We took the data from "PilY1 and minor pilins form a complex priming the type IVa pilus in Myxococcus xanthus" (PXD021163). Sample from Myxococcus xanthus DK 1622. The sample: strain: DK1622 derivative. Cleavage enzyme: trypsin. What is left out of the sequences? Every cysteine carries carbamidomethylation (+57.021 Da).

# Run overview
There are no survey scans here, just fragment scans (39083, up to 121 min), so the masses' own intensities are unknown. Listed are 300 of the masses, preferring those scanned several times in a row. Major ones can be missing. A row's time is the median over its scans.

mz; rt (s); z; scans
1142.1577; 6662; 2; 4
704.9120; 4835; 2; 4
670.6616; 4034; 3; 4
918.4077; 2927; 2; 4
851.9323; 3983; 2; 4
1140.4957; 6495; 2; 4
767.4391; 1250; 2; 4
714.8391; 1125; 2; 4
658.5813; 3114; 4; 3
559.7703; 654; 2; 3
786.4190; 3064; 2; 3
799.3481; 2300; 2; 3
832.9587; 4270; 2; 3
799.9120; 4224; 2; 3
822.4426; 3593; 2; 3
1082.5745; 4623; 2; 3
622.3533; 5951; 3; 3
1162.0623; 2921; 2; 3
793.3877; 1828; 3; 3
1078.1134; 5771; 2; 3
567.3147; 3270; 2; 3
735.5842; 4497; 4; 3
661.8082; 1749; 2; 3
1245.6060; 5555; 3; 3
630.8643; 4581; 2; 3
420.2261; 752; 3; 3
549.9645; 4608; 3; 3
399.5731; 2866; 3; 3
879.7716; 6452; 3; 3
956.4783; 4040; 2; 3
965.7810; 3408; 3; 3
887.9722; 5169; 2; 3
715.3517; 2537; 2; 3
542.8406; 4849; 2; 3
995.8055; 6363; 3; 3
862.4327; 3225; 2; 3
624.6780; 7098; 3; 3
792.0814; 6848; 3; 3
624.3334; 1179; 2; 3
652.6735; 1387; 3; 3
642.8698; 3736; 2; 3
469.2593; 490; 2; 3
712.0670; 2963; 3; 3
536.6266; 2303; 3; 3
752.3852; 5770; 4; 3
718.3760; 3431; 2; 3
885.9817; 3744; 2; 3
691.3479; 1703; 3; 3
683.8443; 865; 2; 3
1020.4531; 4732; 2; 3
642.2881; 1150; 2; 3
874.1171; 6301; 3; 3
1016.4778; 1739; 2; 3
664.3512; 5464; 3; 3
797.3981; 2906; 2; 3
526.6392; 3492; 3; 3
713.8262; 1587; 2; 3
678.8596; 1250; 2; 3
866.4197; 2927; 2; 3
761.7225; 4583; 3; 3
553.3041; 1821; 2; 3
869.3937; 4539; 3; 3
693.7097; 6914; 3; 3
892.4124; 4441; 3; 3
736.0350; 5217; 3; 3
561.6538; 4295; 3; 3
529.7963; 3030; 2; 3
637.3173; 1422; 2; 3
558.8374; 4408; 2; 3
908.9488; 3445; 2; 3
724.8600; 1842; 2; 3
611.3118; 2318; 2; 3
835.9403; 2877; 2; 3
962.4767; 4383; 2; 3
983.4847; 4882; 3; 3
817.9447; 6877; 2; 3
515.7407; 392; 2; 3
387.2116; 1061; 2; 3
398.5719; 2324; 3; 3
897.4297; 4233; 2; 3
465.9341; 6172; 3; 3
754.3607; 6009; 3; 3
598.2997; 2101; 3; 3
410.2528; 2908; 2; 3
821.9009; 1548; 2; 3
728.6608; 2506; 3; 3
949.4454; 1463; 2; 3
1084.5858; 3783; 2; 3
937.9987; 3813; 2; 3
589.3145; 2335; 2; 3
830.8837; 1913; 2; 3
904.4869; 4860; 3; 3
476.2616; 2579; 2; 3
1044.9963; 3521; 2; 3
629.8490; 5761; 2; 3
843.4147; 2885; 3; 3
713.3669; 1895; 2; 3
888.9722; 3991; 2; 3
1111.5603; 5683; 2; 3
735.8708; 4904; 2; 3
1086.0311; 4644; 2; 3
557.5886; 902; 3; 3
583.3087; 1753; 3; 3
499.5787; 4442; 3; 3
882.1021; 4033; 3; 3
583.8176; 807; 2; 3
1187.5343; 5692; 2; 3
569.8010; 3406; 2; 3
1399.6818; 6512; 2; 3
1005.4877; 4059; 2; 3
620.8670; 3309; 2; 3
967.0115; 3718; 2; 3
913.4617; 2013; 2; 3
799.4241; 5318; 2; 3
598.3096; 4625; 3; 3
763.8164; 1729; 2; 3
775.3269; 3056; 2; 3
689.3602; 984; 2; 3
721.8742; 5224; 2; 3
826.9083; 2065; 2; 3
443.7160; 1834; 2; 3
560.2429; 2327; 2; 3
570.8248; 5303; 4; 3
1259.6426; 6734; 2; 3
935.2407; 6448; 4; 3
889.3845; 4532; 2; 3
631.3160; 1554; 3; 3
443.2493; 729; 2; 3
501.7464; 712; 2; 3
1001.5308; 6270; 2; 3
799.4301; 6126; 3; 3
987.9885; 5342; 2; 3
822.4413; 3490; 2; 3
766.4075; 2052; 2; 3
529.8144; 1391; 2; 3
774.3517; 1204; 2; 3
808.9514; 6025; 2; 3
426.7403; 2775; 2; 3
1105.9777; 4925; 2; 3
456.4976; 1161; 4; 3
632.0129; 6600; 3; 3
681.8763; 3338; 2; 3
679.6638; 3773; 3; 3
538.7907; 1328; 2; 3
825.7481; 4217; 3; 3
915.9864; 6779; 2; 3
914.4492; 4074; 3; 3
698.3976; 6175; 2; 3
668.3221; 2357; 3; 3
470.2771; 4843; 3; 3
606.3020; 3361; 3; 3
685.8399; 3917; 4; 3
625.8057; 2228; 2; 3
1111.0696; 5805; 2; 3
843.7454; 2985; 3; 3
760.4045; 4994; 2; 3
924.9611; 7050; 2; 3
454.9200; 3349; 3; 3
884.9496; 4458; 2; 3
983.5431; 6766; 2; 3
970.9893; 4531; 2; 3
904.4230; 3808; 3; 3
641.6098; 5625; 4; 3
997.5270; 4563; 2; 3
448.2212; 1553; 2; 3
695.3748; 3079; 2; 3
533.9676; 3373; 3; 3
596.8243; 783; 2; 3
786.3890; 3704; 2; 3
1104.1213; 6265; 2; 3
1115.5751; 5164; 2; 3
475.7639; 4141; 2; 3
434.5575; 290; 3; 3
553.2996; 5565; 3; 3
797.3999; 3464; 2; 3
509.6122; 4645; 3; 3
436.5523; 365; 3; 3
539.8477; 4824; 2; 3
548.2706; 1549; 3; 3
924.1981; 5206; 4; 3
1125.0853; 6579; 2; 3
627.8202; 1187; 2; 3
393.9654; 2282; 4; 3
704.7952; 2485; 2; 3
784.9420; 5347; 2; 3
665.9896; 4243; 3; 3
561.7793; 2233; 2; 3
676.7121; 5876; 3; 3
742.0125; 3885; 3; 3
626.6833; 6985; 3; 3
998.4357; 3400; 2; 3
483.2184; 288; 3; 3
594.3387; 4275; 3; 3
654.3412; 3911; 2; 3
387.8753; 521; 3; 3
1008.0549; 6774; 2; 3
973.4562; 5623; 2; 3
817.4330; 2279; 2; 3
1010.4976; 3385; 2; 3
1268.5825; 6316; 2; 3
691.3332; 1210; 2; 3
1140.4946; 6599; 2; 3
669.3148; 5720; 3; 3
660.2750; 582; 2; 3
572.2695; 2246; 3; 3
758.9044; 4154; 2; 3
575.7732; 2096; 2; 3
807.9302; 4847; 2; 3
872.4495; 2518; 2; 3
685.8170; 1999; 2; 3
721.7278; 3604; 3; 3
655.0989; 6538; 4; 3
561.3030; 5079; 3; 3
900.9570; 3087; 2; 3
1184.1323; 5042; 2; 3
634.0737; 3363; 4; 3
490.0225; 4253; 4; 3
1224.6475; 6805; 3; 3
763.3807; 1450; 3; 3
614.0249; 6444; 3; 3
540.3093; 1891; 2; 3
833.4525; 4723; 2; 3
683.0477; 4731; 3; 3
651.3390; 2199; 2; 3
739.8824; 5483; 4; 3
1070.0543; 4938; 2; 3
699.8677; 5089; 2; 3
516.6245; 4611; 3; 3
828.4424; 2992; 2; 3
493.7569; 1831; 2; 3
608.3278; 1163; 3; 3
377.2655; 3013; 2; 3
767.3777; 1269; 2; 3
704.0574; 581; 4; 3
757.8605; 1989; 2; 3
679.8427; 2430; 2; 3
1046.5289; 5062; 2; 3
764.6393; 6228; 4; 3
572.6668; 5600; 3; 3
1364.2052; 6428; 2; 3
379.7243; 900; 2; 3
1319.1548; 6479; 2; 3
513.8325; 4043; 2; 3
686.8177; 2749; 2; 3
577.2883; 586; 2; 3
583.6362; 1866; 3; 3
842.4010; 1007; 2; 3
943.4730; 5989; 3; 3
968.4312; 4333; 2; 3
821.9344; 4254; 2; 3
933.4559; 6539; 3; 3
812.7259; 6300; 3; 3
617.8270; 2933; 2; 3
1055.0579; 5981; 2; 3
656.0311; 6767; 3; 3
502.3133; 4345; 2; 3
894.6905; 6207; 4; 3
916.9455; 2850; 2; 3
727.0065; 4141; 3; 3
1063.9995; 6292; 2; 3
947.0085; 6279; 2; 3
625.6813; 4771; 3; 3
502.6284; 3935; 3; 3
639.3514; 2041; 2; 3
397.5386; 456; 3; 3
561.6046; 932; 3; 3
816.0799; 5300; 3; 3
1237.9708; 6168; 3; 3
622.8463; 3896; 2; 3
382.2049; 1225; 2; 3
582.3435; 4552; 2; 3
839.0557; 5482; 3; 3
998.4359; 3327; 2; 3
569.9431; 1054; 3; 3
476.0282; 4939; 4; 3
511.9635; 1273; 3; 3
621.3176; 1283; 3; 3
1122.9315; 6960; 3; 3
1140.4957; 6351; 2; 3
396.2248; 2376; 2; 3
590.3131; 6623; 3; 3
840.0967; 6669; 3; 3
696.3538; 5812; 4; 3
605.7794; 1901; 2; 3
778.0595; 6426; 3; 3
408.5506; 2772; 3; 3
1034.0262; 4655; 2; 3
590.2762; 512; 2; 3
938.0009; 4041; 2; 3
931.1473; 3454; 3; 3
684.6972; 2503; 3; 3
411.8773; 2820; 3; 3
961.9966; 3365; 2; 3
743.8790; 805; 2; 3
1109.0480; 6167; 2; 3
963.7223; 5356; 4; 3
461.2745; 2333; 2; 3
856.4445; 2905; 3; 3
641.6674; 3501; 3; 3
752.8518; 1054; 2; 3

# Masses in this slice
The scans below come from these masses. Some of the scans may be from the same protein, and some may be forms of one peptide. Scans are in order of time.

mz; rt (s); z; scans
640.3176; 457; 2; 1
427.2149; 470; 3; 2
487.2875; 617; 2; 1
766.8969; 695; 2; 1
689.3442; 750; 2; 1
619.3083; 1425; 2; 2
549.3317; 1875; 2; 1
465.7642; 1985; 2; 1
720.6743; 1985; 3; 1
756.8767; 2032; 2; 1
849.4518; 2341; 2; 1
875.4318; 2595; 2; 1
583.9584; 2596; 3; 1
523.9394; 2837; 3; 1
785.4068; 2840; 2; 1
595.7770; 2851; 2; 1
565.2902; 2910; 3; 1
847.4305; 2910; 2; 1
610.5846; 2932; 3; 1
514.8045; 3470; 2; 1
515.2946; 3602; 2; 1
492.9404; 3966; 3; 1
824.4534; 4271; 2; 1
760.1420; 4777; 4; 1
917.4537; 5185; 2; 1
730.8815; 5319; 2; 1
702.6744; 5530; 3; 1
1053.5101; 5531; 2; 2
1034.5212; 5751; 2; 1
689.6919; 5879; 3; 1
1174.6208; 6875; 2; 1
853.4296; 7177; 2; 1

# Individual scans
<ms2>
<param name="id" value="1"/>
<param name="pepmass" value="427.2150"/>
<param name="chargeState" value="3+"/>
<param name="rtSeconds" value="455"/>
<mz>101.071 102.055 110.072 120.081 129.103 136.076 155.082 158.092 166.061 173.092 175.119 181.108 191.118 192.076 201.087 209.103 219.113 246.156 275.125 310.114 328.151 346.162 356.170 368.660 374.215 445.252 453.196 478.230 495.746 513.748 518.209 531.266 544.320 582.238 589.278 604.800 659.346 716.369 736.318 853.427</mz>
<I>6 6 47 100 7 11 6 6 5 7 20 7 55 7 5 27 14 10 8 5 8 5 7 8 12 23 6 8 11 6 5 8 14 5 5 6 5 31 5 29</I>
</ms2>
Ions assigned: 175.119 y1, 246.156 y2, 374.215 y3, 445.252 y4, 544.320 y5, 659.346 y6, 716.369 y7, 853.427 y8, 495.746 y9(2+), 531.266 y10(2+), 604.800 y11(2+), 219.113 b2, 736.318 b7, 368.660 b7(2+), 158.092 y1-17, 191.118 a2, 181.108 AH-28 internal, 209.103 AH internal, 275.125 HH internal, 310.114 HGD internal, 346.162 AHH internal, 356.170 FAH internal, 101.071 Q immonium, 110.072 H immonium, 120.081 F immonium
Match: AFAHHGDVAQAR
Assignment confidence: firm, 99%
Competing matches: nothing close
From: Tetratricopeptide repeat protein (MXAN_4870, Q1D2U5)

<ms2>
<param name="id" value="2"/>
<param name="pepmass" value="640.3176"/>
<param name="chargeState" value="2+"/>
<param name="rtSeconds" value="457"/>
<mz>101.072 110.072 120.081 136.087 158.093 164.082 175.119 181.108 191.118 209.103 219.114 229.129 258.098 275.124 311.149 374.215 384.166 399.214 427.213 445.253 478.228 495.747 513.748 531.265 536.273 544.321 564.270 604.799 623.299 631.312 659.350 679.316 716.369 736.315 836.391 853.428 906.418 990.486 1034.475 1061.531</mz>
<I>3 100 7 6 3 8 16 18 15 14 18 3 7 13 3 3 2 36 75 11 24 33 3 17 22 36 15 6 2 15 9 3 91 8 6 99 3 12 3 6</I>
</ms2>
Same neutral mass as scan 1, at another charge and at about the same time. Recurring here: that scan's y4, y5, y6, y7, y8, y9(2+), y10(2+) and y11(2+).
Ions assigned: 175.119 y1, 374.215 y3, 445.253 y4, 544.321 y5, 659.350 y6, 716.369 y7, 853.428 y8, 990.486 y9, 495.747 y9(2+), 1061.531 y10, 531.265 y10(2+), 604.799 y11(2+), 219.114 b2, 427.213 b4, 564.270 b5, 311.149 b6(2+), 736.315 b7, 906.418 b9, 1034.475 b10, 158.093 y1-17, 229.129 y2-17, 836.391 y8-17, 191.118 a2, 399.214 a4, 536.273 a5, 631.312 parent-18(2+), 181.108 AH-28 internal, 209.103 AH internal, 275.124 HH internal, 101.072 Q immonium, 110.072 H immonium, 120.081 F immonium
Match: AFAHHGDVAQAR
Assignment confidence: firm, 99%
Competing matches: nothing close
From: Tetratricopeptide repeat protein (MXAN_4870, Q1D2U5)

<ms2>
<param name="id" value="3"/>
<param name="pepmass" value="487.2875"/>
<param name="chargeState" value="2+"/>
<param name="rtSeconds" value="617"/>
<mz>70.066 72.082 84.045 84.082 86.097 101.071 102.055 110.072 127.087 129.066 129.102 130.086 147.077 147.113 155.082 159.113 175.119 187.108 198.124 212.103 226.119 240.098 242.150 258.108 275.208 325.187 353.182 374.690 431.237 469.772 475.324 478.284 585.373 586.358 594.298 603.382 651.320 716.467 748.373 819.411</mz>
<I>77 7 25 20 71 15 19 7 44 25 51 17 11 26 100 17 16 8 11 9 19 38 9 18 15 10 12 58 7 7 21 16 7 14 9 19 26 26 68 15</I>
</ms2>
Ions assigned: 147.113 y1, 275.208 y2, 475.324 y4, 603.382 y5, 716.467 y6, 258.108 b2, 129.102 y1-18, 130.086 y1-17, 585.373 y5-18, 586.358 y5-17, 240.098 b2-18, 353.182 b3-18, 102.055 a1, 478.284 parent-18(2+), 84.045 E-18 immonium, 84.082 K-17 immonium, 86.097 L/I immonium, 101.071 Q immonium
Match: EQIQSLKK
Assignment confidence: firm, 99%
Competing matches: nothing close
From: Tetratricopeptide repeat protein (MXAN_4870, Q1D2U5)

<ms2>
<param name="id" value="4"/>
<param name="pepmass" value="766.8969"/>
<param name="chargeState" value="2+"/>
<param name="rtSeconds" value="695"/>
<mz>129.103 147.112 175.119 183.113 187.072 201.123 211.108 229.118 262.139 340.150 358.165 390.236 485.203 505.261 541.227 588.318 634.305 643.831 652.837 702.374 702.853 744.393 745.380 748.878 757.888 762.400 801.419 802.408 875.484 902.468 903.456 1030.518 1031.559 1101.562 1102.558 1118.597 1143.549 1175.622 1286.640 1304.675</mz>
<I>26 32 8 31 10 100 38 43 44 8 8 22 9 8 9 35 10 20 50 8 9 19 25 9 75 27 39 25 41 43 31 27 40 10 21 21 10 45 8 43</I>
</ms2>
Ions assigned: 147.112 y1, 262.139 y2, 390.236 y3, 505.261 y4, 634.305 y5, 762.400 y6, 875.484 y7, 1031.559 y9, 1118.597 y10, 1175.622 y11, 588.318 y11(2+), 1304.675 y12, 652.837 y12(2+), 702.374 y13(2+), 229.118 b2, 358.165 b3, 1143.549 b11, 129.103 y1-18, 744.393 y6-18, 745.380 y6-17, 1286.640 y12-18, 643.831 y12-18(2+), 211.108 b2-18, 340.150 b3-18, 541.227 b6-18, 201.123 a2, 757.888 parent-18(2+), 187.072 EG internal
Match: EVEGSGVIKEDKDK
Assignment confidence: firm, 99%
Competing matches: nothing close
From: Tetratricopeptide repeat protein (MXAN_4870, Q1D2U5)

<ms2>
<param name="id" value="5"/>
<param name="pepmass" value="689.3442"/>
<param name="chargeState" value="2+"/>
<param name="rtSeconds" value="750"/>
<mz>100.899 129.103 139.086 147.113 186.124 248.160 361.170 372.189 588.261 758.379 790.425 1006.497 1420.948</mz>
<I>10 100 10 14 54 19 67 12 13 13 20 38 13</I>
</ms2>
Ions assigned: 147.113 y1, 248.160 y2, 790.425 y8, 1006.497 y10, 372.189 b4, 588.261 b6, 758.379 b8, 129.103 y1-18
Match: GEGKSEAVGSDITK
Assignment confidence: good, 90%
Competing matches: nothing close
From: Tetratricopeptide repeat protein (MXAN_4870, Q1D2U5)

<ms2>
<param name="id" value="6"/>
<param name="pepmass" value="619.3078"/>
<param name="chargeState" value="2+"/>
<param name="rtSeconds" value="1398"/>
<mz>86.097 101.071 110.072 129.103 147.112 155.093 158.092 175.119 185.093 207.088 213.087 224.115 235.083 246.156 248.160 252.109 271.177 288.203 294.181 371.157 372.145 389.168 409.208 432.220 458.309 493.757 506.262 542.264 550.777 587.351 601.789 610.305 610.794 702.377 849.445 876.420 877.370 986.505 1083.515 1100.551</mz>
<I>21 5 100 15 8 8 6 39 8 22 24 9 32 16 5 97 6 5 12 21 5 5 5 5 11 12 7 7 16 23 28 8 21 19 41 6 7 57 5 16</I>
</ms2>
Ions assigned: 175.119 y1, 288.203 y2, 458.309 y4, 587.351 y5, 294.181 y5(2+), 702.377 y6, 849.445 y7, 986.505 y8, 493.757 y8(2+), 1100.551 y9, 550.777 y9(2+), 252.109 b2, 389.168 b3, 158.092 y1-17, 271.177 y2-17, 1083.515 y9-17, 542.264 y9-17(2+), 235.083 b2-17, 371.157 b3-18, 372.145 b3-17, 224.115 a2, 610.305 parent-18(2+), 610.794 parent-17(2+), 86.097 L/I immonium, 110.072 H immonium
Match: HNHFDEAVLR
Assignment confidence: firm, 99%
Competing matches: nothing close
From: Tetratricopeptide repeat protein (MXAN_4870, Q1D2U5)

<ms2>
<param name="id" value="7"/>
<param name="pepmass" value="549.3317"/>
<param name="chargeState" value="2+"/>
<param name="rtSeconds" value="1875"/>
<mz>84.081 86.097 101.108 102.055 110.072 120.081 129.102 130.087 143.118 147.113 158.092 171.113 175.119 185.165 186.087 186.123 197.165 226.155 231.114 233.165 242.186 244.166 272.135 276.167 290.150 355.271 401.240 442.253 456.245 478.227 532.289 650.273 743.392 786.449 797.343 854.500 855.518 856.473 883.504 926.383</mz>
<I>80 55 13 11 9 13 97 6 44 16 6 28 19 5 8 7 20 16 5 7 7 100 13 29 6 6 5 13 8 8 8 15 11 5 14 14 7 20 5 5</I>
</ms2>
Ions assigned: 147.113 y1, 244.166 y2, 456.245 y4, 743.392 y7, 856.473 y8, 242.186 b2, 355.271 b3, 854.500 b8, 129.102 y1-18, 130.087 y1-17, 226.155 y2-18, 101.108 a1, 401.240 ISLS internal, 84.081 K-17 immonium, 86.097 L/I immonium
Match: KIISLSPDPK
Assignment confidence: firm, 99%
Competing matches: nothing close
From: Tetratricopeptide repeat protein (MXAN_4870, Q1D2U5)

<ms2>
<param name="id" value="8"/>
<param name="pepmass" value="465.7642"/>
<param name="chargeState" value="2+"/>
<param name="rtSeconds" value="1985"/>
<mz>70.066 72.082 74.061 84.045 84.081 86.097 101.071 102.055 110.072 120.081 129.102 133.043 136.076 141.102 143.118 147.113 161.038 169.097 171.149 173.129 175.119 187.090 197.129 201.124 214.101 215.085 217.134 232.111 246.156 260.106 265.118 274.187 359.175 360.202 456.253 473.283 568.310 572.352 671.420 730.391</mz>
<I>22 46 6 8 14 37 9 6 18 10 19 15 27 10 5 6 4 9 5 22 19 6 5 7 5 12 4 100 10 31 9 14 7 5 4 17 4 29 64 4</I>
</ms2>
Ions assigned: 175.119 y1, 246.156 y2, 360.202 y3, 473.283 y4, 572.352 y5, 671.420 y6, 260.106 b2, 359.175 b3, 456.253 y4-17, 133.043 a1, 232.111 a2, 72.082 V immonium, 86.097 L/I immonium
Match: CVVVLNAR
Assignment confidence: firm, 99%
Competing matches: nothing close
From: NYN domain-containing protein (MXAN_6701, Q1CXQ5)

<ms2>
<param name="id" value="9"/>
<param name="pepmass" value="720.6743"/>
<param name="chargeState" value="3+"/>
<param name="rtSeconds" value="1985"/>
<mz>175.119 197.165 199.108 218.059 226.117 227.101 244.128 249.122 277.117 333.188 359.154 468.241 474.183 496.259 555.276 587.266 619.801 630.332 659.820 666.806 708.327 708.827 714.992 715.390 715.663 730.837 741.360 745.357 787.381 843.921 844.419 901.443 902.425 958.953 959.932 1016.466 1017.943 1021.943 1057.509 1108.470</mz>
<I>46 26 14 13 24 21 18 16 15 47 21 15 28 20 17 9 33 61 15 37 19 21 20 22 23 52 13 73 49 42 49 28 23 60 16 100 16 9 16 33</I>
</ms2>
Ions assigned: 175.119 y1, 630.332 y6, 745.357 y7, 666.806 y12(2+), 730.837 y13(2+), 787.381 y14(2+), 843.921 y15(2+), 901.443 y16(2+), 958.953 y17(2+), 1016.466 y18(2+), 244.128 b2, 359.154 b3, 474.183 b4, 587.266 b5, 708.327 b12(2+), 226.117 b2-18, 227.101 b2-17, 714.992 parent-17(3+), 708.827 b12(2+) 13C, 844.419 y15(2+) 13C
Match: KDDDLIQAMNRN[Deamidated]DAAGQQR
Assignment confidence: good, 90%
Competing matches: KDDDLIQAMN[Deamidated]RNDAAGQQR [speculative, 5%]
From: Tetratricopeptide repeat protein (MXAN_4870, Q1D2U5)

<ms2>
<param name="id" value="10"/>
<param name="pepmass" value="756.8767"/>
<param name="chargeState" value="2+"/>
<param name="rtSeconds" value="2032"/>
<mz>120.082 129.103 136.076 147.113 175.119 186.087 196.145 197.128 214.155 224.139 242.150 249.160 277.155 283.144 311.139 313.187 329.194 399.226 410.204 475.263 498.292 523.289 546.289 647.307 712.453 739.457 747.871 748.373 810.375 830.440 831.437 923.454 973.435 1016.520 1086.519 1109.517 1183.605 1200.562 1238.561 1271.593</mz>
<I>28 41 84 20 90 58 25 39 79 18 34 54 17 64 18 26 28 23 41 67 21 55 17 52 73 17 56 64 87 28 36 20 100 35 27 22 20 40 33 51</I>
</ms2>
Ions assigned: 175.119 y1, 475.263 y4, 647.307 y6, 810.375 y7, 973.435 y8, 1086.519 y9, 1200.562 y10, 1271.593 y11, 242.150 b2, 313.187 b3, 923.454 b8, 224.139 b2-18, 410.204 b4-17, 523.289 b5-17, 214.155 a2, 747.871 parent-18(2+), 748.373 parent-17(2+), 186.087 AN internal, 249.160 LY-28 internal, 277.155 LY internal, 136.076 Y immonium
Match: QLANLYYGDGKDR
Assignment confidence: firm, 99%
Competing matches: nothing close
From: Tetratricopeptide repeat protein (MXAN_4870, Q1D2U5)

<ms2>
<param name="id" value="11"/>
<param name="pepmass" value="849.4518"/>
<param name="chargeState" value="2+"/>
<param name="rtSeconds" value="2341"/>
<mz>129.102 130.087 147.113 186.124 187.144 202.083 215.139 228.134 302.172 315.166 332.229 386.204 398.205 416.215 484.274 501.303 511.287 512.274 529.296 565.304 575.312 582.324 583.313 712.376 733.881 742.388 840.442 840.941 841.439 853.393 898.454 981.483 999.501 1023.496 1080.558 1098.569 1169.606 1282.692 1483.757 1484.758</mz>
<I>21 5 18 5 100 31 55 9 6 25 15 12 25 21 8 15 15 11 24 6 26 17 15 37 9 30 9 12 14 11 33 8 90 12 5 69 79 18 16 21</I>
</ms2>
Ions assigned: 147.113 y1, 332.229 y3, 575.312 y5, 712.376 y6, 898.454 y7, 999.501 y8, 1098.569 y9, 1169.606 y10, 1282.692 y11, 1483.757 y13, 742.388 y13(2+), 215.139 b2, 302.172 b3, 416.215 b4, 529.296 b5, 129.102 y1-18, 130.087 y1-17, 981.483 y8-18, 1080.558 y9-18, 398.205 b4-18, 511.287 b5-18, 512.274 b5-17, 582.324 b6-18, 583.313 b6-17, 187.144 a2, 501.303 a5, 840.442 parent-18(2+), 840.941 parent-17(2+), 186.124 GK internal, 202.083 SN internal, 228.134 NL internal, 315.166 LSN internal, 386.204 SNLA internal, 841.439 parent-17(2+) 13C, 1484.758 y13 13C
Match: TLSNLAVTWHNEGKK
Assignment confidence: firm, 99%
Competing matches: nothing close
From: Tetratricopeptide repeat protein (MXAN_4870, Q1D2U5)

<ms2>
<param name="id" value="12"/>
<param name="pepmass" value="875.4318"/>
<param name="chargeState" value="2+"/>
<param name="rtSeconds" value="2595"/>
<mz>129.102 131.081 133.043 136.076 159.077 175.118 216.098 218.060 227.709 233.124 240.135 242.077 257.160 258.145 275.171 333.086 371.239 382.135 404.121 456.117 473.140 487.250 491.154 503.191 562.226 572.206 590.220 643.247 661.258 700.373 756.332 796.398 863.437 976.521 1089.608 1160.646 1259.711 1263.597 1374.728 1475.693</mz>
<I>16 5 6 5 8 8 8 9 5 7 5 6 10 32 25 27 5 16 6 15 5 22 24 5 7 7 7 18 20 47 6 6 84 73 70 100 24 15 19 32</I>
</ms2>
Ions assigned: 275.171 y2, 487.250 y4, 700.373 y6, 863.437 y7, 976.521 y8, 1089.608 y9, 1160.646 y10, 1259.711 y11, 1374.728 y12, 796.398 y14(2+), 159.077 b2, 216.098 b3, 491.154 b5, 590.220 b6, 661.258 b7, 1475.693 b14, 129.102 y1-18, 257.160 y2-18, 258.145 y2-17, 473.140 b5-18, 643.247 b7-18, 756.332 b8-18, 131.081 a2, 562.226 a6, 218.060 GC internal, 333.086 GCD internal, 404.121 AGCD internal, 133.043 C(cam) immonium, 136.076 Y immonium
Match: SAGCDVALLYGRPDQK
Assignment confidence: firm, 99%
Competing matches: nothing close
From: NYN domain-containing protein (MXAN_6701, Q1CXQ5)

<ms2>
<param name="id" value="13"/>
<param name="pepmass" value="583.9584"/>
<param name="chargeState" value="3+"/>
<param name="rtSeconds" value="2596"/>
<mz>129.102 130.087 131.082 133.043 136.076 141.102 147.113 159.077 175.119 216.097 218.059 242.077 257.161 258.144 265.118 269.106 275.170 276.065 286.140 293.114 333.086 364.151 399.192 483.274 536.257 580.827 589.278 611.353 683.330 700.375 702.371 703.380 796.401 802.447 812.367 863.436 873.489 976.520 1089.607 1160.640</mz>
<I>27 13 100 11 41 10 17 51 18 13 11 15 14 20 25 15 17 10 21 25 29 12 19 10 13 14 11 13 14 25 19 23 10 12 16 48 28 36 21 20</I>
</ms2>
Same neutral mass as scan 12, in a different charge state and at about the same time. The peaks in common include scan 12's b3, y2, y6, y7, y8, y9, y10 and y14(2+).
Ions assigned: 147.113 y1, 275.170 y2, 700.375 y6, 863.436 y7, 976.520 y8, 1089.607 y9, 1160.640 y10, 580.827 y10(2+), 796.401 y14(2+), 159.077 b2, 216.097 b3, 129.102 y1-18, 130.087 y1-17, 257.161 y2-18, 258.144 y2-17, 131.082 a2, 218.059 GC internal, 276.065 CD internal, 286.140 DVA internal, 333.086 GCD internal, 133.043 C(cam) immonium, 136.076 Y immonium
Match: SAGCDVALLYGRPDQK
Assignment confidence: firm, 99%
Competing matches: nothing close
From: NYN domain-containing protein (MXAN_6701, Q1CXQ5)

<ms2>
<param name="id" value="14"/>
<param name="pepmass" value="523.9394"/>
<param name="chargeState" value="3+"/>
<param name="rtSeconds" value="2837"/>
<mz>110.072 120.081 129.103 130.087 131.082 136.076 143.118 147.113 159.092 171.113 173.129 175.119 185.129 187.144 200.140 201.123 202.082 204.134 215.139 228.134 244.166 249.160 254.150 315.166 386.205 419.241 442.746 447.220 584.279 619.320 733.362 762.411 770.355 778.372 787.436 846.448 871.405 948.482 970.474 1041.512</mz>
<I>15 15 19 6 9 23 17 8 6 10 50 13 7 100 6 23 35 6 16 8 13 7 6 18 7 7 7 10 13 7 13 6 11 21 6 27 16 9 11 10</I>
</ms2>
Relative to scan 11, the neutral mass is about 128.09 Da lighter. Recurring here: that scan's b2 and y1. Moved by the same mass: that scan's y3 to 204.134 (y2 here), y5 to 447.220 (y4 here), y6 to 584.279 (y5 here), y7 to 770.355 (y6 here), y8 to 871.405 (y7 here).
Ions assigned: 147.113 y1, 204.134 y2, 447.220 y4, 584.279 y5, 770.355 y6, 871.405 y7, 970.474 y8, 1041.512 y9, 215.139 b2, 619.320 b11(2+), 129.103 y1-18, 130.087 y1-17, 315.166 y3-18, 187.144 a2, 143.118 AV-28 internal, 171.113 AV internal, 173.129 LS-28 internal, 185.129 LA internal, 200.140 NL-28 internal, 201.123 LS internal, 202.082 SN internal, 228.134 NL internal, 386.205 SNLA internal, 110.072 H immonium, 159.092 W immonium
Match: TLSNLAVTWHNEGK
Assignment confidence: firm, 99%
Competing matches: nothing close
From: Tetratricopeptide repeat protein (MXAN_4870, Q1D2U5)

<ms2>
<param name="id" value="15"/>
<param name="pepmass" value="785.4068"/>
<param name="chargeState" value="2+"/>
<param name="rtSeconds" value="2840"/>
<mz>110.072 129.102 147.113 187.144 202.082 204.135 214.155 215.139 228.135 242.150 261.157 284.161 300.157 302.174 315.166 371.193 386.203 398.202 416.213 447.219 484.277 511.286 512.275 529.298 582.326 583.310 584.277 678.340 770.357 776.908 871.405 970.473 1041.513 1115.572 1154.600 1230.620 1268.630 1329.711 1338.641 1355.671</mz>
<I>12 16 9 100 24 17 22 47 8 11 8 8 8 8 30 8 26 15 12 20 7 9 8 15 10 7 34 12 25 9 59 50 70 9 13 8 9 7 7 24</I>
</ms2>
The same neutral mass as scan 14, in a different charge state and at about the same time. The peaks in common include scan 14's y1, y2, y4, y5, y6, y7, y8 and y9.
Ions assigned: 147.113 y1, 204.135 y2, 447.219 y4, 584.277 y5, 770.357 y6, 871.405 y7, 970.473 y8, 1041.513 y9, 1154.600 y10, 1268.630 y11, 1355.671 y12, 678.340 y12(2+), 215.139 b2, 302.174 b3, 416.213 b4, 529.298 b5, 129.102 y1-18, 315.166 y3-18, 1338.641 y12-17, 284.161 b3-18, 398.202 b4-18, 511.286 b5-18, 512.275 b5-17, 582.326 b6-18, 583.310 b6-17, 187.144 a2, 202.082 SN internal, 228.135 NL internal, 386.203 SNLA internal, 110.072 H immonium
Match: TLSNLAVTWHNEGK
Assignment confidence: firm, 99%
Competing matches: nothing close
From: Tetratricopeptide repeat protein (MXAN_4870, Q1D2U5)

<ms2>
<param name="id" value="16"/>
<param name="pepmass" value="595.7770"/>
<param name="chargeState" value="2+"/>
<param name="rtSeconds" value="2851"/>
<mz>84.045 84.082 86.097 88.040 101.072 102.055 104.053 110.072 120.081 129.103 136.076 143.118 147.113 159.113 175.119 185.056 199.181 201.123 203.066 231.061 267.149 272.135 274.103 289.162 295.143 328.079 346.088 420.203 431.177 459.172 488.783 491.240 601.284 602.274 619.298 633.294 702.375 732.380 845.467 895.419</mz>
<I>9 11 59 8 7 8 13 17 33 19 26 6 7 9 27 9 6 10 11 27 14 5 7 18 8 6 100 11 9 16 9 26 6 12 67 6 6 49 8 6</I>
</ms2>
Ions assigned: 175.119 y1, 289.162 y2, 420.203 y3, 491.240 y4, 619.298 y5, 732.380 y6, 845.467 y7, 231.061 b2, 346.088 b3, 459.172 b4, 272.135 y2-17, 602.274 y5-17, 328.079 b3-18, 88.040 a1, 203.066 a2, 431.177 a4, 84.045 Q-17 immonium, 86.097 L/I immonium, 101.072 Q immonium, 104.053 M immonium
Match: DDDLIQAMNR
Assignment confidence: firm, 99%
Competing matches: nothing close
From: Tetratricopeptide repeat protein (MXAN_4870, Q1D2U5)

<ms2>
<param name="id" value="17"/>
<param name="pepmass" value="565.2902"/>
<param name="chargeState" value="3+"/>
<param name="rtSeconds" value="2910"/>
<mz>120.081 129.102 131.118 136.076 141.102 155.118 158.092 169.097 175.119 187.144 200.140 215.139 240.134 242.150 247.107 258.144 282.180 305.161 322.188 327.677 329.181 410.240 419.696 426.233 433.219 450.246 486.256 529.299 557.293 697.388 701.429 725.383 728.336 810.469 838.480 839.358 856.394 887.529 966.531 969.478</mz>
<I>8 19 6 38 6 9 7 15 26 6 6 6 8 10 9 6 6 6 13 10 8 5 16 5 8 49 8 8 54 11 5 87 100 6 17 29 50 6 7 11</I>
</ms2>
Ions assigned: 175.119 y1, 322.188 y2, 450.246 y3, 728.336 y5, 856.394 y6, 969.478 y7, 258.144 b2, 486.256 b4, 557.293 b5, 327.677 b6(2+), 725.383 b7, 966.531 b9, 158.092 y1-17, 305.161 y2-17, 433.219 y3-17, 419.696 y6-18(2+), 240.134 b2-18, 529.299 a5, 697.388 a7, 141.102 AP-28 internal, 169.097 AP internal, 242.150 LQ internal, 282.180 PAL internal, 410.240 PALQ internal, 120.081 F immonium, 136.076 Y immonium
Match: KEEVAPALQYDQFR
Assignment confidence: firm, 99%
Competing matches: nothing close
From: Tetratricopeptide repeat protein (MXAN_4870, Q1D2U5)

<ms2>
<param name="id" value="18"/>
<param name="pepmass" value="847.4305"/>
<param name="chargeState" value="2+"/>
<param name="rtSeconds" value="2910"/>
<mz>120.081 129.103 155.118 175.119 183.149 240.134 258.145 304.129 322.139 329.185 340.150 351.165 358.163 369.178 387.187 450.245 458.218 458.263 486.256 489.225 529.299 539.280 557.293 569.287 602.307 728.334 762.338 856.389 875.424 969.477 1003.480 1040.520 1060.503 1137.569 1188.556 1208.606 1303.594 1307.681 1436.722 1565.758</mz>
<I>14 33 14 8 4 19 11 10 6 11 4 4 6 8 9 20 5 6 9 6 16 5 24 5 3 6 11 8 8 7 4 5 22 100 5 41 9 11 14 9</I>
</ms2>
Same neutral mass as scan 17, at another charge and at about the same time. The peaks in common include that scan's b2, b4, b5, y1, y3, y5, y6 and y7.
Ions assigned: 175.119 y1, 450.245 y3, 728.334 y5, 856.389 y6, 969.477 y7, 1040.520 y8, 1137.569 y9, 569.287 y9(2+), 1208.606 y10, 1307.681 y11, 1436.722 y12, 1565.758 y13, 258.145 b2, 387.187 b3, 486.256 b4, 557.293 b5, 240.134 b2-18, 369.178 b3-18, 539.280 b5-18, 458.263 a4, 529.299 a5, 340.150 EEV-18 internal, 358.163 EEV internal, 120.081 F immonium
Match: KEEVAPALQYDQFR
Assignment confidence: firm, 99%
Competing matches: nothing close
From: Tetratricopeptide repeat protein (MXAN_4870, Q1D2U5)
Looks chimeric with: SSFANQGQICLCGPR (2+, m/z 847.89): 322.139 b3, 489.225 y4, 602.307 y5, 762.338 y6, 875.424 y7, 1003.480 y8, 1060.503 y9, 1188.556 y10

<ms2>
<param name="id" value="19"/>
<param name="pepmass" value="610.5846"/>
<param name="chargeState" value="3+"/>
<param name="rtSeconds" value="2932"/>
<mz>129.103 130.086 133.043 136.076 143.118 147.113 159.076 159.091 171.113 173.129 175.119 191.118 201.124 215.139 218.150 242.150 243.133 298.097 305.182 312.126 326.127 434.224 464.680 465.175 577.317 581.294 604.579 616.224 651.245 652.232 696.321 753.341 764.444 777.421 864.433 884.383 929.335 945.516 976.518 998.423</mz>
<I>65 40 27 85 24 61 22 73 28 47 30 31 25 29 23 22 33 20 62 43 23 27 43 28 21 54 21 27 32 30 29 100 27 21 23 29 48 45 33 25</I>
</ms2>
Ions assigned: 147.113 y1, 218.150 y2, 305.182 y3, 434.224 y4, 581.294 y5, 696.321 y6, 753.341 y7, 884.383 y8, 998.423 y9, 129.103 y1-18, 130.086 y1-17, 201.124 y2-17, 651.245 b5-18, 652.232 b5-17, 326.127 b5-18(2+), 929.335 b7-17, 464.680 b7-18(2+), 465.175 b7-17(2+), 616.224 b10-18(2+), 604.579 parent-18(3+), 159.076 SA internal, 298.097 CH internal, 133.043 C(cam) immonium, 136.076 Y immonium, 159.091 W immonium
Match: QGWCHYNMGDFESAK
Assignment confidence: firm, 99%
Competing matches: nothing close
From: Tetratricopeptide repeat protein (MXAN_4870, Q1D2U5)

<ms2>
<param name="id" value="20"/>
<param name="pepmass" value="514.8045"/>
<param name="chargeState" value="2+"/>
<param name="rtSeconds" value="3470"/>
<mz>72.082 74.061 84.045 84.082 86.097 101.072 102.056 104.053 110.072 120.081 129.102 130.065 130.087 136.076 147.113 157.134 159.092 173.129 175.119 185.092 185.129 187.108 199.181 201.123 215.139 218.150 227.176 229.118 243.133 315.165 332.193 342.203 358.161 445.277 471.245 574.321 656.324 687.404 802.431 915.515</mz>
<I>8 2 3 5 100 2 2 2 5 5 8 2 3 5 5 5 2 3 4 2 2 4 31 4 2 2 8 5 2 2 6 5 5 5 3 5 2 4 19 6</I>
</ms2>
Ions assigned: 147.113 y1, 218.150 y2, 332.193 y3, 445.277 y4, 574.321 y5, 687.404 y6, 802.431 y7, 915.515 y8, 227.176 b2, 342.203 b3, 129.102 y1-18, 130.087 y1-17, 201.123 y2-17, 315.165 y3-17, 199.181 a2, 215.139 LE-28 internal, 229.118 LD internal, 243.133 LE internal, 358.161 DLE internal, 471.245 LDLE internal, 84.045 E-18 immonium, 84.082 K-17 immonium, 86.097 L/I immonium, 102.056 E immonium
Match: ILDLELNAK
Assignment confidence: firm, 99%
Competing matches: nothing close
From: NYN domain-containing protein (MXAN_6701, Q1CXQ5)

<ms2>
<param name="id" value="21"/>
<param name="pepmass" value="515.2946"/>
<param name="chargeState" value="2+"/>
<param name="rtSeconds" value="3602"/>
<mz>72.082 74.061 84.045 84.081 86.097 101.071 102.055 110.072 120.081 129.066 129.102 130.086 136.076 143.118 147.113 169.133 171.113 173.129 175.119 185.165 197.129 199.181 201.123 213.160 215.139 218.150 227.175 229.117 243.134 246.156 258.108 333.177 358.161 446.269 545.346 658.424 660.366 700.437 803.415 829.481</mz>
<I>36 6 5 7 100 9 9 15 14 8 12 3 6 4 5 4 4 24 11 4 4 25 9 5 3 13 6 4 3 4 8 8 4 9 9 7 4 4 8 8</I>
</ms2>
Relative to scan 20, the neutral mass is about 0.98 Da heavier. The peaks in common include that scan's b2, y1 and y2. Moved by the same mass: scan 20's y3 to 333.177, y7 to 803.415.
Ions assigned: 147.113 y1, 218.150 y2, 333.177 y3, 803.415 y7, 227.175 b2, 129.102 y1-18, 130.086 y1-17, 201.123 y2-17, 199.181 a2, 215.139 LE-28 internal, 229.117 LD internal, 243.134 LE internal, 358.161 DLE internal, 84.045 E-18 immonium, 84.081 K-17 immonium, 86.097 L/I immonium, 102.055 E immonium
Match: ILDLELN[Deamidated]AK
Assignment confidence: good, 85%
Competing matches: nothing close
From: NYN domain-containing protein (MXAN_6701, Q1CXQ5)

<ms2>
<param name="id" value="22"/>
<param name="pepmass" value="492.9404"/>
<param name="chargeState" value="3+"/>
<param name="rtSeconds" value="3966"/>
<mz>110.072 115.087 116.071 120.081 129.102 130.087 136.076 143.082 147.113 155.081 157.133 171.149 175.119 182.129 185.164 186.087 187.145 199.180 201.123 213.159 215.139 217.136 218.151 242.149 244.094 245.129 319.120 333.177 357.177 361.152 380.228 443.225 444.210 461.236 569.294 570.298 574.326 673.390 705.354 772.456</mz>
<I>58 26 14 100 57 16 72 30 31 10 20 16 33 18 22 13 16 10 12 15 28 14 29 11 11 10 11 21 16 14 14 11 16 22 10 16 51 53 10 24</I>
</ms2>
Ions assigned: 147.113 y1, 218.151 y2, 333.177 y3, 461.236 y4, 574.326 y5, 673.390 y6, 772.456 y7, 143.082 b2, 705.354 b7, 129.102 y1-18, 130.087 y1-17, 201.123 y2-17, 443.225 y4-18, 444.210 y4-17, 115.087 a2, 185.164 LV-28 internal, 186.087 AN internal, 187.145 TL-28 internal, 213.159 LV internal, 215.139 TL internal, 242.149 LQ internal, 244.094 QD internal, 357.177 LQD internal, 136.076 Y immonium
Match: AAANYTLVVLQDAK
Assignment confidence: firm, 99%
Competing matches: nothing close
From: Tetratricopeptide repeat protein (MXAN_4870, Q1D2U5)

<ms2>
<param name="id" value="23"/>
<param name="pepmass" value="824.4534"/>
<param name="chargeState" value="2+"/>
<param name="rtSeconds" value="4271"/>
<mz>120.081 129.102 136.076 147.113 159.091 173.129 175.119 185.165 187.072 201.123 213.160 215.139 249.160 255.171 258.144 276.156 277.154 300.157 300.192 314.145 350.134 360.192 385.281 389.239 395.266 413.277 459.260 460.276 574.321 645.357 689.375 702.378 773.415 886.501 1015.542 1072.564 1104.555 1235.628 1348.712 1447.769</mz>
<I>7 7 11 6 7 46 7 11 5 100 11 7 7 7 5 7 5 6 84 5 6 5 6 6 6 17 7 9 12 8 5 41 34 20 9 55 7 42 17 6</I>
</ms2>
Ions assigned: 147.113 y1, 276.156 y2, 389.239 y3, 460.276 y4, 574.321 y5, 645.357 y6, 702.378 y7, 773.415 y8, 886.501 y9, 1015.542 y10, 1072.564 y11, 1235.628 y12, 1348.712 y13, 1447.769 y14, 201.123 b2, 300.192 b3, 413.277 b4, 129.102 y1-18, 258.144 y2-18, 395.266 b4-18, 173.129 a2, 385.281 a4, 185.165 VL-28 internal, 187.072 GE internal, 213.160 VL internal, 249.160 LY-28 internal, 277.154 LY internal, 300.157 GEL internal, 314.145 AGAN internal, 350.134 YGE internal, 136.076 Y immonium
Match: TVVLYGELAGANALEK
Assignment confidence: firm, 99%
Competing matches: nothing close
From: Tetratricopeptide repeat protein (MXAN_4870, Q1D2U5)

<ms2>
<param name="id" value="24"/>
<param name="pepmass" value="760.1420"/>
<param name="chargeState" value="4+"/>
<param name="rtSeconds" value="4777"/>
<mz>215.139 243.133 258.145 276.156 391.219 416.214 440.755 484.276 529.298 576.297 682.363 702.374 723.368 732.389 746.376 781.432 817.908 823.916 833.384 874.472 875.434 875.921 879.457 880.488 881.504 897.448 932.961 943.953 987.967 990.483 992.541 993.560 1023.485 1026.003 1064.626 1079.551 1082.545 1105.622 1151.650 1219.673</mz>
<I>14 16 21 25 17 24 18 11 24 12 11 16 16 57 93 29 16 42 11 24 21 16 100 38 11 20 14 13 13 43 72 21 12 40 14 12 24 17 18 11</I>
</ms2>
Ions assigned: 276.156 y2, 746.376 y6, 874.472 y7, 817.908 y15(2+), 943.953 y17(2+), 682.363 b7, 781.432 b8, 391.219 b8(2+), 440.755 b9(2+), 1064.626 b11, 1151.650 b12, 702.374 b14(2+), 823.916 b17(2+), 897.448 b18(2+), 932.961 b19(2+), 990.483 b20(2+), 1026.003 b21(2+), 1082.545 b22(2+), 258.145 y2-18, 215.139 LE-28 internal, 243.133 LE internal
Match: TQRPGAAVVLASHDGADFADALKPMLEEK
Assignment confidence: firm, 99%
Competing matches: nothing close
From: NYN domain-containing protein (MXAN_6701, Q1CXQ5)
Looks chimeric with: ISTNLLFGVENSVK (2+, m/z 760.92): 416.214 b4, 529.298 b5, 576.297 y5, 732.389 y7, 879.457 y8, 992.541 y9, 1105.622 y10, 1219.673 y11

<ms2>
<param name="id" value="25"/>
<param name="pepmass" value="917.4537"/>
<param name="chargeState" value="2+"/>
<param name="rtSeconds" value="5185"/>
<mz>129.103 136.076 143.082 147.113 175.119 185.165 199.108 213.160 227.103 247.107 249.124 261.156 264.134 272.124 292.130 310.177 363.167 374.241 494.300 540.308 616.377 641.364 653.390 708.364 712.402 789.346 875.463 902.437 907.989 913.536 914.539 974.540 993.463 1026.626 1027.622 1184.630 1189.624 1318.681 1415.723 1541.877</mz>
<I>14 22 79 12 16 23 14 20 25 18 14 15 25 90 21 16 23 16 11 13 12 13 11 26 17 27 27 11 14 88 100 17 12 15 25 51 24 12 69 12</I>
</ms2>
Ions assigned: 147.113 y1, 310.177 y2, 494.300 y4, 641.364 y5, 712.402 y6, 875.463 y7, 974.540 y8, 1189.624 y10, 1318.681 y11, 1415.723 y12, 708.364 y12(2+), 143.082 b2, 272.124 b3, 129.103 y1-18, 199.108 PE-28 internal, 227.103 PE internal, 136.076 Y immonium
Match: AAEFPESQVYAFALYK
Assignment confidence: firm, 99%
Competing matches: nothing close
From: Tetratricopeptide repeat protein (MXAN_4870, Q1D2U5)

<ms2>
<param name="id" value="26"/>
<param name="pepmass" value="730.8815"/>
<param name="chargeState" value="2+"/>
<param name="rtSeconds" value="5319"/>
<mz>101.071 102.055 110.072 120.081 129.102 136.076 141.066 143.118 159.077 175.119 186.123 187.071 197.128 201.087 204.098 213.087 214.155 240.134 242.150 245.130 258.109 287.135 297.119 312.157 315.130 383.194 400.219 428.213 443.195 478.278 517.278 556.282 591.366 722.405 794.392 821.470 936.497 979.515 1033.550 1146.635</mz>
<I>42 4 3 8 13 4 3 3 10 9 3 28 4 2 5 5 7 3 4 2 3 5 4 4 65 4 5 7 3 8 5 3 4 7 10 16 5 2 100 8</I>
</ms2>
Ions assigned: 175.119 y1, 478.278 y4, 591.366 y5, 722.405 y6, 821.470 y7, 936.497 y8, 1033.550 y9, 517.278 y9(2+), 1146.635 y10, 187.071 b2, 315.130 b3, 428.213 b4, 297.119 b3-18, 159.077 a2, 287.135 a3, 400.219 a4, 213.087 PD internal, 214.155 QL-28 internal, 242.150 QL internal, 245.130 MI internal, 258.109 EQ internal, 312.157 PDV internal, 443.195 PDVM internal, 556.282 PDVMI internal, 101.071 Q immonium, 102.055 E immonium, 120.081 F immonium
Match: GEQLPDVMIGFVR
Assignment confidence: firm, 99%
Competing matches: nothing close
From: NYN domain-containing protein (MXAN_6701, Q1CXQ5)

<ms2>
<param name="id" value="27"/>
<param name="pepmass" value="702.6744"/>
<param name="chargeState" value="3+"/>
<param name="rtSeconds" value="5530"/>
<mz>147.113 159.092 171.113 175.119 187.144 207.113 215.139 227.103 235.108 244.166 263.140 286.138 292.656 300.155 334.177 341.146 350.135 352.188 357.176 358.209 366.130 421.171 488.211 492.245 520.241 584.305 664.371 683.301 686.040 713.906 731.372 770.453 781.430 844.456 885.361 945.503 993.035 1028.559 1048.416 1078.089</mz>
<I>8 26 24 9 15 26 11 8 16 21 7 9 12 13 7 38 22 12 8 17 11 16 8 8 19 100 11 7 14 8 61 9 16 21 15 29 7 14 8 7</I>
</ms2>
Ions assigned: 147.113 y1, 244.166 y2, 358.209 y3, 584.305 y5, 292.656 y5(2+), 731.372 y6, 844.456 y7, 945.503 y8, 235.108 b2, 350.135 b3, 421.171 b4, 520.241 b5, 683.301 b6, 885.361 b8, 1048.416 b9, 207.113 a2, 492.245 a5, 171.113 AV internal, 187.144 LT-28 internal, 215.139 LT internal, 227.103 PE internal, 263.140 VY internal, 286.138 DAV internal, 334.177 AVY internal, 341.146 PEN internal, 357.176 ADAV internal, 366.130 YSD internal, 488.211 FPEN internal
Match: YADAVYSDYLTLFPENPK
Assignment confidence: firm, 99%
Competing matches: nothing close
From: Tetratricopeptide repeat protein (MXAN_4870, Q1D2U5)

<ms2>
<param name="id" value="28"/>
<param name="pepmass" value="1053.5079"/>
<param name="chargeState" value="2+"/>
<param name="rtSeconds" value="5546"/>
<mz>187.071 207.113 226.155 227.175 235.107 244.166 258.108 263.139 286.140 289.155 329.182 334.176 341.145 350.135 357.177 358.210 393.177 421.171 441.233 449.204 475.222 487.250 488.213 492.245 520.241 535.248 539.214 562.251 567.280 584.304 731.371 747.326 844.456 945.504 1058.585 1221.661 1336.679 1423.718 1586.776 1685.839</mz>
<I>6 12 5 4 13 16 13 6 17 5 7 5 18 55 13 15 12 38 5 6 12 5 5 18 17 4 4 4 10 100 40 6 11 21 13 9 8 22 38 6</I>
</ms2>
Same neutral mass as scan 27, in a different charge state and at about the same time. Shared peaks include scan 27's b4, b5, y2, y3, y5, y6, y7 and y8.
Ions assigned: 244.166 y2, 358.210 y3, 487.250 y4, 584.304 y5, 731.371 y6, 844.456 y7, 945.504 y8, 1058.585 y9, 1221.661 y10, 1336.679 y11, 1423.718 y12, 1586.776 y13, 1685.839 y14, 235.107 b2, 350.135 b3, 421.171 b4, 520.241 b5, 226.155 y2-18, 567.280 y5-17, 207.113 a2, 393.177 a4, 492.245 a5, 187.071 AD internal, 258.108 ADA internal, 263.139 VY internal, 286.140 DAV internal, 334.176 AVY internal, 341.145 PEN internal, 357.177 ADAV internal, 449.204 DAVY internal, 488.213 FPEN internal
Match: YADAVYSDYLTLFPENPK
Assignment confidence: firm, 99%
Competing matches: nothing close
From: Tetratricopeptide repeat protein (MXAN_4870, Q1D2U5)

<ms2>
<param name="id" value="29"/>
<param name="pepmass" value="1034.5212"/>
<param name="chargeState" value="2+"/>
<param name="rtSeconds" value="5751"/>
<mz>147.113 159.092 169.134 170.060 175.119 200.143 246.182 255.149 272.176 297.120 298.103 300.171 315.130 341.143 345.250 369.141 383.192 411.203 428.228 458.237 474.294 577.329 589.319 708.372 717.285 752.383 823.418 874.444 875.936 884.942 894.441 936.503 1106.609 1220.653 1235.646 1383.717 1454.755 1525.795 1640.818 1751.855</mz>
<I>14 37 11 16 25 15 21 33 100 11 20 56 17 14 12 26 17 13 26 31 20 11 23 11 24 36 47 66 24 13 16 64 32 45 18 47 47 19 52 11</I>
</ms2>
Ions assigned: 147.113 y1, 246.182 y2, 345.250 y3, 474.294 y4, 589.319 y5, 752.383 y6, 823.418 y7, 936.503 y8, 1106.609 y10, 1220.653 y11, 1383.717 y12, 1454.755 y13, 1525.795 y14, 1640.818 y15, 884.942 y16(2+), 300.171 b2, 428.228 b3, 1751.855 y16-17, 875.936 y16-18(2+), 411.203 b3-17, 272.176 a2, 315.130 QN[Deamidated]A internal, 159.092 W immonium
Match: WLQN[Deamidated]AAYNAVLAYDEVVK
Assignment confidence: firm, 99%
Competing matches: nothing close
From: Tetratricopeptide repeat protein (MXAN_4870, Q1D2U5)

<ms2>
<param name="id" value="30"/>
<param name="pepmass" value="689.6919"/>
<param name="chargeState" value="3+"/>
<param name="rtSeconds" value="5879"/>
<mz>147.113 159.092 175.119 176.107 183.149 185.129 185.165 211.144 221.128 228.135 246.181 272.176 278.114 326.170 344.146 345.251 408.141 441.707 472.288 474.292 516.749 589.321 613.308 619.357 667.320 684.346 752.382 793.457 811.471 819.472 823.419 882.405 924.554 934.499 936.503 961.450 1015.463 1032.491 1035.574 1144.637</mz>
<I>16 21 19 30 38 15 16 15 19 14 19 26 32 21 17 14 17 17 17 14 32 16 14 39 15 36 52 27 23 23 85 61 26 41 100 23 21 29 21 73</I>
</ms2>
Compared with scan 29, the neutral mass is about 0.97 Da lighter. Recurring here: scan 29's y1, y2, y3, y4, y5, y6, y7 and y8.
Ions assigned: 147.113 y1, 246.181 y2, 345.251 y3, 474.292 y4, 589.321 y5, 752.382 y6, 823.419 y7, 936.503 y8, 1035.574 y9, 613.308 b5, 684.346 b6, 961.450 b8, 1032.491 b9, 667.320 b6-17, 1015.463 b9-17, 272.176 a2, 185.129 LA internal, 278.114 YN internal, 344.146 DEV internal, 408.141 YDE internal, 159.092 W immonium
Match: WLQNAAYNAVLAYDEVVK
Assignment confidence: firm, 99%
Competing matches: nothing close
From: Tetratricopeptide repeat protein (MXAN_4870, Q1D2U5)

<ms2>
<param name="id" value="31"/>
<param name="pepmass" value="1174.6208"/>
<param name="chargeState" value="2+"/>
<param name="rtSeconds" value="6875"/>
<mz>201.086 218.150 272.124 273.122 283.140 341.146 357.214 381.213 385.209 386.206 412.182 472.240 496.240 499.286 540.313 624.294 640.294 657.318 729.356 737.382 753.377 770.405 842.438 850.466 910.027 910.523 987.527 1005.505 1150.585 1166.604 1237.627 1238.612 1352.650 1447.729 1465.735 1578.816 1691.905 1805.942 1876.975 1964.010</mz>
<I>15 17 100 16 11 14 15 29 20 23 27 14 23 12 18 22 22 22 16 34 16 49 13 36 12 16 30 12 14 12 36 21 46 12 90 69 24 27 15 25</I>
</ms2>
Ions assigned: 218.150 y2, 381.213 y3, 496.240 y4, 624.294 y5, 737.382 y6, 850.466 y7, 987.527 y8, 1150.585 y9, 1237.627 y10, 1352.650 y11, 1465.735 y12, 1578.816 y13, 1691.905 y14, 1805.942 y15, 1876.975 y16, 1964.010 y17, 272.124 b3, 385.209 b4, 472.240 b5, 657.318 b7, 770.405 b8, 1447.729 y12-18, 640.294 b7-17, 753.377 b8-17, 357.214 a4, 201.086 AE internal, 386.206 ISAN internal
Match: AAEISANLILDSYHLLQDYAK
Assignment confidence: good, 90%
Competing matches: nothing close
From: Tetratricopeptide repeat protein (MXAN_4870, Q1D2U5)

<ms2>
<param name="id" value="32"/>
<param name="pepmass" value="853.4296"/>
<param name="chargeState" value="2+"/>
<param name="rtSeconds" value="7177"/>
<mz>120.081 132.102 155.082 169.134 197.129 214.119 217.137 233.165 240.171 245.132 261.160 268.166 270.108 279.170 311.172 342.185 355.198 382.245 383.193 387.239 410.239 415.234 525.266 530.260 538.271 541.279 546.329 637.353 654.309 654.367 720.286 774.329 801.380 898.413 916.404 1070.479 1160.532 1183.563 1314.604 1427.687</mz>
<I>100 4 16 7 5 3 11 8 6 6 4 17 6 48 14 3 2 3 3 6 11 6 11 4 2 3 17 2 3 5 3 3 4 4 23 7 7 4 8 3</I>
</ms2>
Ions assigned: 132.102 y1, 279.170 y2, 546.329 y5, 245.132 b2, 342.185 b3, 654.367 b6, 1160.532 b10, 1314.604 b12, 1427.687 b13, 261.160 y2-18, 538.271 b5-17, 217.137 a2, 155.082 PG internal, 169.134 PV-28 internal, 197.129 PV internal, 214.119 VN internal, 268.166 PGL internal, 270.108 DPG internal, 311.172 PVN internal, 383.193 DPGL internal, 410.239 PVNV internal, 415.234 PGLF internal, 525.266 PVNVD internal, 654.309 PVNVDE internal, 120.081 F immonium
Match: MLPVNVDEFDPGLFL
Assignment confidence: firm, 99%
Competing matches: nothing close
From: NYN domain-containing protein (MXAN_6701, Q1CXQ5)

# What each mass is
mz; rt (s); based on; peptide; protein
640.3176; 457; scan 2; AFAHHGDVAQAR; Tetratricopeptide repeat protein (Q1D2U5)
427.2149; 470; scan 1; AFAHHGDVAQAR; Tetratricopeptide repeat protein (Q1D2U5)
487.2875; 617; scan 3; EQIQSLKK; Tetratricopeptide repeat protein (Q1D2U5)
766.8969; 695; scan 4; EVEGSGVIKEDKDK; Tetratricopeptide repeat protein (Q1D2U5)
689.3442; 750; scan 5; GEGKSEAVGSDITK; Tetratricopeptide repeat protein (Q1D2U5)
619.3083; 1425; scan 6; HNHFDEAVLR; Tetratricopeptide repeat protein (Q1D2U5)
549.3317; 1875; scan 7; KIISLSPDPK; Tetratricopeptide repeat protein (Q1D2U5)
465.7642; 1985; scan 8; CVVVLNAR; NYN domain-containing protein (Q1CXQ5)
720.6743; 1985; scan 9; KDDDLIQAMNRN[Deamidated]DAAGQQR (site uncertain); Tetratricopeptide repeat protein (Q1D2U5)
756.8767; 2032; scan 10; QLANLYYGDGKDR; Tetratricopeptide repeat protein (Q1D2U5)
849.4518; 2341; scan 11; TLSNLAVTWHNEGKK; Tetratricopeptide repeat protein (Q1D2U5)
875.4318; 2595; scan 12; SAGCDVALLYGRPDQK; NYN domain-containing protein (Q1CXQ5)
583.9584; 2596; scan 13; SAGCDVALLYGRPDQK; NYN domain-containing protein (Q1CXQ5)
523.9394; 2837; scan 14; TLSNLAVTWHNEGK; Tetratricopeptide repeat protein (Q1D2U5)
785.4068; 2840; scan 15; TLSNLAVTWHNEGK; Tetratricopeptide repeat protein (Q1D2U5)
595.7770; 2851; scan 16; DDDLIQAMNR; Tetratricopeptide repeat protein (Q1D2U5)
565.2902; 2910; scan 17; KEEVAPALQYDQFR; Tetratricopeptide repeat protein (Q1D2U5)
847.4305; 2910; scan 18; KEEVAPALQYDQFR; Tetratricopeptide repeat protein (Q1D2U5)
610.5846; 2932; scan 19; QGWCHYNMGDFESAK; Tetratricopeptide repeat protein (Q1D2U5)
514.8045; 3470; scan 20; ILDLELNAK; NYN domain-containing protein (Q1CXQ5)
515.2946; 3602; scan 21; ILDLELN[Deamidated]AK; NYN domain-containing protein (Q1CXQ5)
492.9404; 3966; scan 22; AAANYTLVVLQDAK; Tetratricopeptide repeat protein (Q1D2U5)
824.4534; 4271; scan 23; TVVLYGELAGANALEK; Tetratricopeptide repeat protein (Q1D2U5)
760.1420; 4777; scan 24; TQRPGAAVVLASHDGADFADALKPMLEEK; NYN domain-containing protein (Q1CXQ5)
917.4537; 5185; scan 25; AAEFPESQVYAFALYK; Tetratricopeptide repeat protein (Q1D2U5)
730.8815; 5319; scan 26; GEQLPDVMIGFVR; NYN domain-containing protein (Q1CXQ5)
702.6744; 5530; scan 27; YADAVYSDYLTLFPENPK; Tetratricopeptide repeat protein (Q1D2U5)
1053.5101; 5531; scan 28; YADAVYSDYLTLFPENPK; Tetratricopeptide repeat protein (Q1D2U5)
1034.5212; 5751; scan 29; WLQN[Deamidated]AAYNAVLAYDEVVK; Tetratricopeptide repeat protein (Q1D2U5)
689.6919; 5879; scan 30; WLQNAAYNAVLAYDEVVK; Tetratricopeptide repeat protein (Q1D2U5)
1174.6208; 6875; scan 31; AAEISANLILDSYHLLQDYAK; Tetratricopeptide repeat protein (Q1D2U5)
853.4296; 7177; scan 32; MLPVNVDEFDPGLFL; NYN domain-containing protein (Q1CXQ5)

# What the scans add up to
- Scans 1, 2, 3, 4, 5, 6, 7, 9, 10, 11, 14, 15, 16, 17, 18, 19, 22, 23, 25, 27, 28, 29, 30 and 31: 19 peptides of Tetratricopeptide repeat protein (MXAN_4870, Q1D2U5). These scans cover residues 78-91, 104-120, 147-165, 270-300, 305-320, 342-353, 372-384, 436-449, 462-476, 485-502, 524-537, 556-573, 579-592, 634-643 and 662-682 of its 1218 residues.
- Scans 8, 12, 13, 20, 21, 24, 26 and 32: 6 peptides of NYN domain-containing protein (MXAN_6701, Q1CXQ5). These scans cover residues 56-76, 80-95, 110-138, 164-172 and 181-195 of its 195 residues.